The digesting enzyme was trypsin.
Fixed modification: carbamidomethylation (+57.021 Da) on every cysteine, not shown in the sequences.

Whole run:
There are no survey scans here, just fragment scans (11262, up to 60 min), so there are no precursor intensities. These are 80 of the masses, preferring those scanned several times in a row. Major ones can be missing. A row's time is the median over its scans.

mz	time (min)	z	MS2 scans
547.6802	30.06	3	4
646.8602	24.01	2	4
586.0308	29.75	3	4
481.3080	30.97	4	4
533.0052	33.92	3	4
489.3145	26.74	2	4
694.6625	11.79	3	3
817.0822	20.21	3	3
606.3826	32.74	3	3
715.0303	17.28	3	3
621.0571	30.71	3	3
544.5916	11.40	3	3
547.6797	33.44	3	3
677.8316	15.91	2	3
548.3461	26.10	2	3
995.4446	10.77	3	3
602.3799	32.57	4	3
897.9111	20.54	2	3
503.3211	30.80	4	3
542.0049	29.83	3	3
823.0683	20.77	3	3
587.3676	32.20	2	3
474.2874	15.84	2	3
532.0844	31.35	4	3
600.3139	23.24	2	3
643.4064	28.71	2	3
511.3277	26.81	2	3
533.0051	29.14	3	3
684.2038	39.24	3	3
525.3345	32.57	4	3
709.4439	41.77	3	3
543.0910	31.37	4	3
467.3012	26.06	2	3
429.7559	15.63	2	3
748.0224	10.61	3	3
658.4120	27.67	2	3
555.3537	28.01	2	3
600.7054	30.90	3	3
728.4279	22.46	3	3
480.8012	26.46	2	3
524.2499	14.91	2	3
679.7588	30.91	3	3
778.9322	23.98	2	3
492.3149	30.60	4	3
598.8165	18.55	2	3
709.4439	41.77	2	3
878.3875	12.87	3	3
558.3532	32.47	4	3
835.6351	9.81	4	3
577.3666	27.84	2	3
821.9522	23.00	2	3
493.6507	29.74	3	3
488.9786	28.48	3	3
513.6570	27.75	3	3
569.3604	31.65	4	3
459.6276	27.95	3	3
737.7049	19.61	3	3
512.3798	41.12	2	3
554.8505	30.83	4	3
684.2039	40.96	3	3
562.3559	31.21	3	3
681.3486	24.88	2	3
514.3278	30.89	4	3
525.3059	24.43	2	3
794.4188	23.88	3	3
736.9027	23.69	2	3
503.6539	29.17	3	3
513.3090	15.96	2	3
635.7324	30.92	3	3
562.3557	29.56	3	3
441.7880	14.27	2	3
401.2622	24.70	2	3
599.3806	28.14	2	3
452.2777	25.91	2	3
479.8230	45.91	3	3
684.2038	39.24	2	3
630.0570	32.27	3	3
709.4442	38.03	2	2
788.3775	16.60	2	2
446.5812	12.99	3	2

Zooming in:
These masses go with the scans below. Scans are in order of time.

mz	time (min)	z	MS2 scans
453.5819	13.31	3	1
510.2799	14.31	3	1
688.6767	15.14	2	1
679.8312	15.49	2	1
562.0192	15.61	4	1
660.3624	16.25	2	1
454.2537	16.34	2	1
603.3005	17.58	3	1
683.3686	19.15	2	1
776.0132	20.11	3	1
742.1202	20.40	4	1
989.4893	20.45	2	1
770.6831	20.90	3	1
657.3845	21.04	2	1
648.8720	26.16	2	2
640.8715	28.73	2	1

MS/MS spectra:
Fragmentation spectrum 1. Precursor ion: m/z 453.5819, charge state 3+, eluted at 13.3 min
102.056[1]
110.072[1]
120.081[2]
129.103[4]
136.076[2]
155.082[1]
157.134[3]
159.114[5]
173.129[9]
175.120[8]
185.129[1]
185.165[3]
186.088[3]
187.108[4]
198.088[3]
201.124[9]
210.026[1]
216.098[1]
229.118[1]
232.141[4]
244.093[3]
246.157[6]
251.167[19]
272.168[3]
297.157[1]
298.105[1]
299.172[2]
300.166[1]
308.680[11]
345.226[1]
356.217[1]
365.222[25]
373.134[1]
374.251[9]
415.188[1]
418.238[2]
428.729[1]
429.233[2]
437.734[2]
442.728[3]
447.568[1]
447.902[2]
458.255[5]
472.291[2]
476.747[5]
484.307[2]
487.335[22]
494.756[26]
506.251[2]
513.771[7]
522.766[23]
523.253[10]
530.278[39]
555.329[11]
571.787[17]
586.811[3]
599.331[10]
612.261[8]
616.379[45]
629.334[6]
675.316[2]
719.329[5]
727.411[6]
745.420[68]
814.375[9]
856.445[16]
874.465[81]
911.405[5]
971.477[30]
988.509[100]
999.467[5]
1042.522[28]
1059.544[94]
Peptide: VSLANEEELKAR, 0.99
Marked peaks:
| m/z | ion |
|---|---|
| 988.509 | y8 |
| 1059.544 | y9 |
| 874.465 | y7 |
| 745.420 | y6 |
| 616.379 | y5 |
| 530.278 | y9²⁺ |
| 971.477 | y8-NH3 |
| 1042.522 | y9-NH3 |
| 494.756 | y8²⁺ |
| 487.335 | y4 |
| 856.445 | y7-H2O |
| 374.251 | y3 |
| 173.129 | internal SL-CO |
| 201.124 | internal SL |
| 175.120 | y1 |
| 727.411 | y6-H2O |
| 246.157 | y2 |
| 159.114 | a2 |
| 187.108 | b2 |
| 244.093 | internal NE |
| 157.134 | internal LA-CO |
| 186.088 | internal AN |
| 586.811 | y10²⁺ |
| 447.902 | p-NH3³⁺ |
| 299.172 | internal LAN |
| 437.734 | y7²⁺ |
| 428.729 | y7-H2O²⁺ |
| 216.098 | internal NE-CO |
| 373.134 | internal NEE |
| 102.056 | immonium E |
| 185.129 | internal LA |

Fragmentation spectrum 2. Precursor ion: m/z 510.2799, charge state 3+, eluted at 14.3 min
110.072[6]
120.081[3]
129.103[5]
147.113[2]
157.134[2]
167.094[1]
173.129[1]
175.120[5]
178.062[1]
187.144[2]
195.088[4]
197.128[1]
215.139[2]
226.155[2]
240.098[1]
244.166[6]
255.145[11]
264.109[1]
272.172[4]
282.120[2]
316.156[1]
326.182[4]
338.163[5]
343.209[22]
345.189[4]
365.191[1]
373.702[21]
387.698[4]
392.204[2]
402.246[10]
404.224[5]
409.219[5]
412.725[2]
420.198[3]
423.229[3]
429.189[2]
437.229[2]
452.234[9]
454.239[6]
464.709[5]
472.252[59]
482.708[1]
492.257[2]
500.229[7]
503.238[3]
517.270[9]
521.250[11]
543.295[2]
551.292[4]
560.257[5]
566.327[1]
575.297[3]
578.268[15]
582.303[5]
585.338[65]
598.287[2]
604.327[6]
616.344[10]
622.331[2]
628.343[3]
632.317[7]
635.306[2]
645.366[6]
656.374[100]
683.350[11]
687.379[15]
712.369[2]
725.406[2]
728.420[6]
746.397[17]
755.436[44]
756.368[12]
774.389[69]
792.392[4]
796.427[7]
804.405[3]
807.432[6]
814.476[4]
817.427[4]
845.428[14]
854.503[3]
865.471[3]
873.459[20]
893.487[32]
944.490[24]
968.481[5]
Peptide: GPQHTGPVVALEAPR, 0.99
Marked peaks:
| m/z | ion |
|---|---|
| 656.374 | y6 |
| 774.389 | b8 |
| 585.338 | y5 |
| 472.252 | y4 |
| 755.436 | y7 |
| 944.490 | b10 |
| 343.209 | y3 |
| 873.459 | b9 |
| 746.397 | a8 |
| 578.268 | b6 |
| 756.368 | b8-H2O |
| 255.145 | a3 |
| 521.250 | b5 |
| 110.072 | immonium H |
| 454.239 | y4-H2O |
| 175.120 | y1 |
| 560.257 | b6-H2O |
| 338.163 | b7²⁺ |
| 272.172 | y2 |
| 387.698 | b8²⁺ |
| 326.182 | y3-NH3 |
| 420.198 | b4 |
| 854.503 | y8 |
| 503.238 | b5-H2O |
| 392.204 | a4 |
| 437.229 | b9²⁺ |
| 197.128 | internal PV |

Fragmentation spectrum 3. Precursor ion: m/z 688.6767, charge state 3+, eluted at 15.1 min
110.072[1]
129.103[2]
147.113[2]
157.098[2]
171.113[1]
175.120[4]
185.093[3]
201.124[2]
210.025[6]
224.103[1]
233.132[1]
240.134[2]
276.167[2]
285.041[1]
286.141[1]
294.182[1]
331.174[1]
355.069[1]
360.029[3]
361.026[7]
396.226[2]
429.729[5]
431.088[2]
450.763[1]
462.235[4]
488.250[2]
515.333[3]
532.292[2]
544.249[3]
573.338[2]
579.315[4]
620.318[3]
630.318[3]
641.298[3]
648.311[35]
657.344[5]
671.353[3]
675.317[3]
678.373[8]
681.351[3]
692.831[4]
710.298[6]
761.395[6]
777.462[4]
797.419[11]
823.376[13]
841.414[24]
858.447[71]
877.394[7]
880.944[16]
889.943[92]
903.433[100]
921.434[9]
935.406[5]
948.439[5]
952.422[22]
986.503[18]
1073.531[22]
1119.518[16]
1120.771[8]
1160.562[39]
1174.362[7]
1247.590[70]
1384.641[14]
Peptide: SPTPPVTHSSSGAPIWTGER, 0.99
Marked peaks:
| m/z | ion |
|---|---|
| 889.943 | y17²⁺ |
| 858.447 | y7 |
| 1247.590 | y12 |
| 1160.562 | y11 |
| 648.311 | y5 |
| 841.414 | y16²⁺ |
| 1073.531 | y10 |
| 986.503 | y9 |
| 880.944 | b18²⁺ |
| 1384.641 | y13 |
| 761.395 | y6 |
| 429.729 | y7²⁺ |
| 692.831 | y13²⁺ |
| 175.120 | y1 |
| 462.235 | y4 |
| 579.315 | b6 |
| 185.093 | b2 |
| 157.098 | a2 |
| 532.292 | internal PPVTH |
| 201.124 | internal VT |
| 294.182 | internal PPV |
| 286.141 | b3 |
| 110.072 | immonium H |

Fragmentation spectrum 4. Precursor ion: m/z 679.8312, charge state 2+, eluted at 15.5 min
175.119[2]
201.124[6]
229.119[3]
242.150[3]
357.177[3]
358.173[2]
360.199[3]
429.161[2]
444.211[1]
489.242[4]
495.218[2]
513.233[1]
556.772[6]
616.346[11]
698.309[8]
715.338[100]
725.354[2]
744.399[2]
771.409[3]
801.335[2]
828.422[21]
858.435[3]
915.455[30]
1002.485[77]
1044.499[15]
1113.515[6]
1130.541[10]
Peptide: DLQSSLPEEANR, 0.99
Marked peaks:
| m/z | ion |
|---|---|
| 715.338 | y6 |
| 1002.485 | y9 |
| 915.455 | y8 |
| 828.422 | y7 |
| 1130.541 | y10 |
| 698.309 | y6-NH3 |
| 1113.515 | y10-NH3 |
| 556.772 | y10-H2O²⁺ |
| 201.124 | a2 |
| 489.242 | y4 |
| 242.150 | internal LQ |
| 357.177 | b3 |
| 360.199 | y3 |
| 229.119 | b2 |
| 358.173 | y6²⁺ |
| 175.119 | y1 |
| 513.233 | b5-H2O |
| 444.211 | b4 |

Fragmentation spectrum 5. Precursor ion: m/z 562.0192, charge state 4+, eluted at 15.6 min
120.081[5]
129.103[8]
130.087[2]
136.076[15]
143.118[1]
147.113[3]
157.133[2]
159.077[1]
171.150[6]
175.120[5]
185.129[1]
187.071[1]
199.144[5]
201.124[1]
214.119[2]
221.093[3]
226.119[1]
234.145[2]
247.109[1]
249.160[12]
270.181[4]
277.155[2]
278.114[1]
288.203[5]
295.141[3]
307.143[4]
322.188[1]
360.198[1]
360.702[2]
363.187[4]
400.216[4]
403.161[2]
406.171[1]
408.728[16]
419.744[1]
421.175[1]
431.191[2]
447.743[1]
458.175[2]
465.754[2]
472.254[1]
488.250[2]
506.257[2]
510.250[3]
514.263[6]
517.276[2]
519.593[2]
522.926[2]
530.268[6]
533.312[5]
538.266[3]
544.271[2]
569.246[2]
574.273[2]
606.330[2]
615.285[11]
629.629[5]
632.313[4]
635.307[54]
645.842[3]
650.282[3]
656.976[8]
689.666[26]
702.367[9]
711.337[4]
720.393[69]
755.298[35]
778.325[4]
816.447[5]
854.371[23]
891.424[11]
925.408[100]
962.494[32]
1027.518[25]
Peptide: LYIDRDDFM[+15.9949]ENPPAGYRR as its M+1 isotope, 0.90
Marked peaks:
| m/z | ion |
|---|---|
| 408.728 | y7²⁺ |
| 136.076 | immonium Y |
| 249.160 | a2 |
| 891.424 | b7 |
| 702.367 | y6-NH3 |
| 530.268 | y9²⁺ |
| 816.447 | y7 |
| 175.120 | y1 |
| 120.081 | immonium F |
| 400.216 | y7-NH3²⁺ |
| 277.155 | b2 |
| 465.754 | y8²⁺ |
| 360.702 | y6²⁺+i |
| 360.198 | y6²⁺ |

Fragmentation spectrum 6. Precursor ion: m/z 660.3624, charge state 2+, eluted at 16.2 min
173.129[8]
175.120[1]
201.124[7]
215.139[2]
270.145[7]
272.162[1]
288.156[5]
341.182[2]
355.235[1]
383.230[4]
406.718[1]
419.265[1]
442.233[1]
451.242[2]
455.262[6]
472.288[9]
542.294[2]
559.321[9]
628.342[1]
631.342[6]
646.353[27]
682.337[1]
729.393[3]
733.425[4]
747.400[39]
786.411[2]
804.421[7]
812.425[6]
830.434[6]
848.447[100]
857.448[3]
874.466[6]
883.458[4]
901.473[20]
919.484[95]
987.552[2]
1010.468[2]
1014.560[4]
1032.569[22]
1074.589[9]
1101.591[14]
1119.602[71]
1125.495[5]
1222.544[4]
Peptide: SISLATTSSPSLR, 0.99
Marked peaks:
| m/z | ion |
|---|---|
| 919.484 | y9 |
| 1119.602 | y11 |
| 747.400 | y7 |
| 646.353 | y6 |
| 1032.569 | y10 |
| 901.473 | y9-H2O |
| 1101.591 | y11-H2O |
| 559.321 | y5 |
| 472.288 | y4 |
| 173.129 | a2 |
| 270.145 | b3-H2O |
| 201.124 | b2 |
| 455.262 | y4-NH3 |
| 830.434 | b9-H2O |
| 288.156 | b3 |
| 1014.560 | y10-H2O |
| 383.230 | b4-H2O |
| 729.393 | y7-H2O |
| 451.242 | y9-H2O²⁺ |
| 542.294 | y5-NH3 |
| 175.120 | y1 |
| 272.162 | internal SLA |
| 628.342 | y6-H2O |

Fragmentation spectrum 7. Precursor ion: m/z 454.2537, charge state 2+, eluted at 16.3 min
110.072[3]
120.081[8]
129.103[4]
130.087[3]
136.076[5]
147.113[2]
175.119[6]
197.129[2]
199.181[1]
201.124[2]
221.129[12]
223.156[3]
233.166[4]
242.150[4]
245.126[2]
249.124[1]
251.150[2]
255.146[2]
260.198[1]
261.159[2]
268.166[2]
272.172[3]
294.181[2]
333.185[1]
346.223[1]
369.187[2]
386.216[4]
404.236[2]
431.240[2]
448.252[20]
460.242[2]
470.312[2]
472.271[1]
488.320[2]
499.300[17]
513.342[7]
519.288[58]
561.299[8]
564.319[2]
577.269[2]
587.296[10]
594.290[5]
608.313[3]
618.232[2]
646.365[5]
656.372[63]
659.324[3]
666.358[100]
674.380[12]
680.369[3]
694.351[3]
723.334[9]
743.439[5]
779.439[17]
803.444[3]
Peptide: GALFASVSR, 0.90
Marked peaks:
| m/z | ion |
|---|---|
| 666.358 | y6 |
| 519.288 | y5 |
| 448.252 | y4 |
| 779.439 | y7 |
| 120.081 | immonium F |
| 175.119 | y1 |
| 242.150 | b3 |
| 233.166 | internal LF-CO |
| 261.159 | internal LF |
| 245.126 | y2-NH3 |

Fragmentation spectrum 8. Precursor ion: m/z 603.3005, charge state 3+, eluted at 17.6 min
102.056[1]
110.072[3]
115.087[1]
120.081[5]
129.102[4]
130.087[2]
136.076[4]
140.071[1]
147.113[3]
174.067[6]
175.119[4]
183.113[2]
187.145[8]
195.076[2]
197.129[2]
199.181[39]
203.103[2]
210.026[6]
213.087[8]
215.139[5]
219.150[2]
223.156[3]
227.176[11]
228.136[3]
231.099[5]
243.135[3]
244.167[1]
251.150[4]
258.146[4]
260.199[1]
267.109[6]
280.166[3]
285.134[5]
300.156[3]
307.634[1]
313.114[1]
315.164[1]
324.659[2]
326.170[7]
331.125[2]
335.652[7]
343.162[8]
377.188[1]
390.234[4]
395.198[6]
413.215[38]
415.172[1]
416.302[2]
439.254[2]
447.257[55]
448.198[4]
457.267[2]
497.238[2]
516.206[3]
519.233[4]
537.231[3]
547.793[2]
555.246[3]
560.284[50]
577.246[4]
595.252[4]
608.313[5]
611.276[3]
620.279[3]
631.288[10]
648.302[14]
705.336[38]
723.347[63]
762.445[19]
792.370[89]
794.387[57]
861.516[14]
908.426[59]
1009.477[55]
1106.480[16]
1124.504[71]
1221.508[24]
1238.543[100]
Peptide: LIETLNDTNAYFHEK, 0.99
Marked peaks:
| m/z | ion |
|---|---|
| 1238.543 | y10 |
| 1124.504 | y9 |
| 723.347 | y5 |
| 908.426 | y7 |
| 794.387 | y6 |
| 1009.477 | y8 |
| 560.284 | y4 |
| 199.181 | a2 |
| 705.336 | y5-H2O |
| 413.215 | y3 |
| 227.176 | b2 |
| 343.162 | internal LND |
| 213.087 | internal ET-H2O |
| 187.145 | internal TL-CO |
| 267.109 | internal HE |
| 285.134 | internal FH |
| 120.081 | immonium F |
| 215.139 | internal TL |
| 231.099 | internal ET |
| 129.102 | y1-H2O |
| 519.233 | internal AYFH |
| 258.146 | y2-H2O |
| 136.076 | immonium Y |
| 448.198 | internal YFH |
| 577.246 | internal YFHE |
| 147.113 | y1 |
| 228.136 | internal LN |
| 243.135 | internal IE |
| 110.072 | immonium H |
| 130.087 | y1-NH3 |
| 439.254 | b4-H2O |
| 203.103 | internal ET-CO |
| 197.129 | internal TL-H2O |
| 331.125 | internal NDT |
| 457.267 | b4 |
| 102.056 | immonium E |
| 313.114 | internal NDT-H2O |

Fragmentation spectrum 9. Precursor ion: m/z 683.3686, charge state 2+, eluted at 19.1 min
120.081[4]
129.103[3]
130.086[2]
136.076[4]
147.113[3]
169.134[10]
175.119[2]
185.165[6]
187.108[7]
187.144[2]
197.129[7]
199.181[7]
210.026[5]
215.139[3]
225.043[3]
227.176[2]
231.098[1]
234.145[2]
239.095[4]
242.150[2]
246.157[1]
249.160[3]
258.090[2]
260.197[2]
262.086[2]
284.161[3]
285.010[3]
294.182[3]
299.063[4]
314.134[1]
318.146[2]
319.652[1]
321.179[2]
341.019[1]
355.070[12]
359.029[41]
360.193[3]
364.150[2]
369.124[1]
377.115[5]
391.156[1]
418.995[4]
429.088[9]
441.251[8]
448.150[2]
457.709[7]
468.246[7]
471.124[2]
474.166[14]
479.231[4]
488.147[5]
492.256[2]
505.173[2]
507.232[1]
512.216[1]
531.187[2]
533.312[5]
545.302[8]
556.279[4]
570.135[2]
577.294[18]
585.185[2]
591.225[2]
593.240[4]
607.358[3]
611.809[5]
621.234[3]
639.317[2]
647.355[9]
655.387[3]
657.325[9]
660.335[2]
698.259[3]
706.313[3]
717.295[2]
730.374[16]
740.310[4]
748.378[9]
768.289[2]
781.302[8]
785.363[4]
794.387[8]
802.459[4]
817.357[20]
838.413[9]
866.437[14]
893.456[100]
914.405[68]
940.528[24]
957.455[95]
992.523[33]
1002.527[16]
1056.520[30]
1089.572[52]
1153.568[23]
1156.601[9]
Peptide: VLPVYM[+15.9949]NCLLK, 0.99
Marked peaks:
| m/z | ion |
|---|---|
| 893.456 | y7-CH4SO |
| 957.455 | y7 |
| 1089.572 | y9-CH4SO |
| 992.523 | y8-CH4SO |
| 1056.520 | y8 |
| 1153.568 | y9 |
| 577.294 | y9²⁺ |
| 647.355 | y5 |
| 794.387 | y6 |
| 781.302 | internal PVYM[+15.9949]NC |
| 185.165 | a2 |
| 533.312 | y4 |
| 479.231 | y7²⁺ |
| 136.076 | immonium Y |
| 129.103 | y1-H2O |
| 147.113 | y1 |
| 360.193 | internal PVY |
| 130.086 | y1-NH3 |
| 585.185 | internal YM[+15.9949]NC |
| 260.197 | y2 |

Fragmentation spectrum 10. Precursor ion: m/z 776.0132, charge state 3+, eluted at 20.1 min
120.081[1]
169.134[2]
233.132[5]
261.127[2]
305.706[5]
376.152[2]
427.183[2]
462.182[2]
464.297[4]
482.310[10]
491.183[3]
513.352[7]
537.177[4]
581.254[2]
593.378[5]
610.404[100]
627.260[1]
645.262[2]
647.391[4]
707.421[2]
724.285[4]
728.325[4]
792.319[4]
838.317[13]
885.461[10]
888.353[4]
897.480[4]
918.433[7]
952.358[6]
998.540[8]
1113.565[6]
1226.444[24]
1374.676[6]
Peptide: M[+15.9949]LDDPGFCFNDICDPPLRK, 0.99
Marked peaks:
| m/z | ion |
|---|---|
| 610.404 | y5 |
| 885.461 | y7 |
| 998.540 | y8 |
| 513.352 | y4 |
| 918.433 | y15²⁺ |
| 952.358 | b8 |
| 1113.565 | y9 |
| 1374.676 | y11 |
| 233.132 | a2 |
| 305.706 | y5²⁺ |
| 593.378 | y5-NH3 |
| 792.319 | b7 |
| 888.353 | b8-CH4SO |
| 728.325 | b7-CH4SO |
| 464.297 | internal PPLR |
| 537.177 | internal CFND |
| 491.183 | b4 |
| 427.183 | b4-CH4SO |
| 261.127 | b2 |
| 581.254 | b6-CH4SO |
| 376.152 | b3 |
| 645.262 | b6 |
| 707.421 | y6-H2O |
| 462.182 | internal PGFC |
| 120.081 | immonium F |

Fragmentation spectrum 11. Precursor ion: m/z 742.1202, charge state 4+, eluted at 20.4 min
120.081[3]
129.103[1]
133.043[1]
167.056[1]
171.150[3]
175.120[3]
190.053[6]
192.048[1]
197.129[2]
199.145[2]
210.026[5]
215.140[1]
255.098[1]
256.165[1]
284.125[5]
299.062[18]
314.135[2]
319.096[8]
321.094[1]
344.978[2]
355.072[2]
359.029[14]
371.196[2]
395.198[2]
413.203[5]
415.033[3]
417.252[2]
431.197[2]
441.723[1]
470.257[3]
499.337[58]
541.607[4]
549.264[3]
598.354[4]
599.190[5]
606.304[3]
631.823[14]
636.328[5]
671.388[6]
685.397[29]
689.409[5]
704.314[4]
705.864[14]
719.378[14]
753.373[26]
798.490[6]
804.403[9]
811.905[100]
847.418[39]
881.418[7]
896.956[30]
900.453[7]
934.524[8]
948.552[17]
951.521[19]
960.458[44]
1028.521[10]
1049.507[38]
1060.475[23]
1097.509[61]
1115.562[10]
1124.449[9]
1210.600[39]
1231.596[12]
Peptide: VVGVDPGEFCIVAPDTVIHCEGDPVKR, 0.99
Marked peaks:
| m/z | ion |
|---|---|
| 811.905 | y14²⁺ |
| 1097.509 | y9 |
| 499.337 | y4 |
| 960.458 | y8 |
| 1210.600 | y10 |
| 847.418 | y15²⁺ |
| 896.956 | y16²⁺ |
| 753.373 | b8 |
| 1060.475 | b10 |
| 705.864 | y12²⁺ |
| 900.453 | b9 |
| 671.388 | y6 |
| 413.203 | internal PDTV |
| 284.125 | internal PGE |
| 704.314 | internal PGEFCI |
| 541.607 | y14³⁺ |
| 549.264 | y9²⁺ |
| 470.257 | b5 |
| 175.120 | y1 |
| 120.081 | immonium F |
| 171.150 | a2 |
| 199.145 | b2 |
| 314.135 | internal PDT |
| 431.197 | internal PGEF |
| 197.129 | internal PV |
| 371.196 | internal VGVD |
| 133.043 | immonium C(cam) |
| 256.165 | b3 |

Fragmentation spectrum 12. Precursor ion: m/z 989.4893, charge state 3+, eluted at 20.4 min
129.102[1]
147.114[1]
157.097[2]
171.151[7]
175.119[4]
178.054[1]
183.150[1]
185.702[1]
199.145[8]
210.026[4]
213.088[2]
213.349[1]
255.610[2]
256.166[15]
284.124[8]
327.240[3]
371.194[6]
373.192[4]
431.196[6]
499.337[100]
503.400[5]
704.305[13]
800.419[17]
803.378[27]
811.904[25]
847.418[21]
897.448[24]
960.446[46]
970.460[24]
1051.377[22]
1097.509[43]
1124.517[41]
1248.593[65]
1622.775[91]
Peptide: VVGVDPGEFCIVAPDTVIHCEGDPVKR as its M+1 isotope, 0.90
Marked peaks:
| m/z | ion |
|---|---|
| 499.337 | y4 |
| 1622.775 | y14 |
| 1248.593 | y22²⁺ |
| 960.446 | y8 |
| 1097.509 | y9 |
| 803.378 | y14-NH3²⁺ |
| 811.904 | y14²⁺ |
| 847.418 | y15²⁺ |
| 800.419 | y7 |
| 256.166 | b3 |
| 704.305 | internal PGEFCI |
| 284.124 | internal PGE |
| 199.145 | b2 |
| 171.151 | a2 |
| 371.194 | internal VGVD |
| 175.119 | y1 |
| 373.192 | internal CIV |
| 213.088 | internal DP |
| 157.097 | internal VG |
| 129.102 | internal VG-CO |

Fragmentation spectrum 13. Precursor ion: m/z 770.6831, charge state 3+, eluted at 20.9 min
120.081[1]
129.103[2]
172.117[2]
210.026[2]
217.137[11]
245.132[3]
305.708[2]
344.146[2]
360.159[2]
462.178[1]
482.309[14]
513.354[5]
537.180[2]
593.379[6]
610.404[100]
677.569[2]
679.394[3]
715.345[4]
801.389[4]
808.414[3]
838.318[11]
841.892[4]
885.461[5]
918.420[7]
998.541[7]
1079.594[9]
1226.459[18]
Relative to scan 10, the neutral mass is about 15.99 Da lighter. Recurring here: scan 10's y4, y5, y5²⁺, y7, y8 and y15²⁺. Moved by the same mass: that scan's b2 to 245.132, b3 to 360.159.
Peptide: MLDDPGFCFNDICDPPLRK, 0.90
Marked peaks:
| m/z | ion |
|---|---|
| 610.404 | y5 |
| 217.137 | a2 |
| 998.541 | y8 |
| 918.420 | y15²⁺ |
| 593.379 | y5-NH3 |
| 513.354 | y4 |
| 885.461 | y7 |
| 245.132 | b2 |
| 537.180 | internal CFND |
| 305.708 | y5²⁺ |
| 360.159 | b3 |
| 129.103 | y1-H2O |
| 344.146 | internal LDD |
| 462.178 | internal PGFC |
| 120.081 | immonium F |

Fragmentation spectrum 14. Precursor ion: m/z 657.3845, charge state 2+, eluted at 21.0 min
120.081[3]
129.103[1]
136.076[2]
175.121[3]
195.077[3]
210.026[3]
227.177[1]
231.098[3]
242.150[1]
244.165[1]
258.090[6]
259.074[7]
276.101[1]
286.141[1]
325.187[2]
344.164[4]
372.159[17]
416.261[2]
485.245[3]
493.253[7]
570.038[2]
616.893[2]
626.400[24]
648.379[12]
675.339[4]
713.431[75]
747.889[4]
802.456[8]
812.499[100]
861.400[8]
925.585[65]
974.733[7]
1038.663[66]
Peptide: QM[+15.9949]LLVSPLLAGR, 0.99
Marked peaks:
| m/z | ion |
|---|---|
| 812.499 | y8 |
| 713.431 | y7 |
| 1038.663 | y10 |
| 925.585 | y9 |
| 626.400 | y6 |
| 372.159 | b3-NH3 |
| 648.379 | p-H2O²⁺ |
| 259.074 | b2-NH3 |
| 258.090 | b2-H2O |
| 485.245 | b4-NH3 |
| 175.121 | y1 |
| 416.261 | y4 |
| 325.187 | b3-CH4SO |
| 276.101 | b2 |
| 242.150 | internal LAG |
| 227.177 | internal LL |

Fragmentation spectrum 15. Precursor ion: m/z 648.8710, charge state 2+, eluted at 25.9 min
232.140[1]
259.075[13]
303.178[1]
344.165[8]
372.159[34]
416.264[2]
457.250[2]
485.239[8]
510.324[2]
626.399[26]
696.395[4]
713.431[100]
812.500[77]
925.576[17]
Relative to scan 14, the neutral mass is about 17.03 Da lighter. The peaks in common include scan 14's y4, y6, y7, y8 and y9. Moved by the same mass: scan 14's b2 to 259.075.
Peptide: [-17.0265]-QM[+15.9949]LLVSPLLAGR, 0.99
Marked peaks:
| m/z | ion |
|---|---|
| 713.431 | y7 |
| 812.500 | y8 |
| 372.159 | b3 |
| 626.399 | y6 |
| 925.576 | y9 |
| 259.075 | b2 |
| 485.239 | b4 |
| 344.165 | a3 |
| 457.250 | a4 |
| 416.264 | y4 |
| 303.178 | y3 |
| 232.140 | y2 |

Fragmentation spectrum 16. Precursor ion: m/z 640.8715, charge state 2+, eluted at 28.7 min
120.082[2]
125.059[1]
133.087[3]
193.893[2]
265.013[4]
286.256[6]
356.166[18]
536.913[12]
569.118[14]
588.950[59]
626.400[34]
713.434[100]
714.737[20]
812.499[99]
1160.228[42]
Against scan 15, the neutral mass is about 16.00 Da lighter. Shared peaks include scan 15's y6, y7 and y8. Shifted by that mass: that scan's b3 to 356.166.
Peptide: [-17.0265]-QMLLVSPLLAGR, 0.90
Marked peaks:
| m/z | ion |
|---|---|
| 713.434 | y7 |
| 812.499 | y8 |
| 626.400 | y6 |
| 356.166 | b3 |

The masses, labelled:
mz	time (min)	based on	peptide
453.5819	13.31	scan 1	VSLANEEELKAR
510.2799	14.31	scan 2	GPQHTGPVVALEAPR
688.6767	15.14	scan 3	SPTPPVTHSSSGAPIWTGER
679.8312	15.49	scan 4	DLQSSLPEEANR
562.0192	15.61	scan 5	LYIDRDDFM[+15.9949]ENPPAGYRR as its M+1 isotope
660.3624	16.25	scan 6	SISLATTSSPSLR
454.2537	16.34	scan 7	GALFASVSR
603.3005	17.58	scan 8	LIETLNDTNAYFHEK
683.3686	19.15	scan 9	VLPVYM[+15.9949]NCLLK
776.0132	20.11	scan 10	M[+15.9949]LDDPGFCFNDICDPPLRK
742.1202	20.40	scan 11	VVGVDPGEFCIVAPDTVIHCEGDPVKR
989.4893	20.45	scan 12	VVGVDPGEFCIVAPDTVIHCEGDPVKR as its M+1 isotope
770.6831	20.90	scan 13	MLDDPGFCFNDICDPPLRK
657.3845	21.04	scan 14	QM[+15.9949]LLVSPLLAGR
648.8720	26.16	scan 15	[-17.0265]-QM[+15.9949]LLVSPLLAGR
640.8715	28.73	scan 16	[-17.0265]-QMLLVSPLLAGR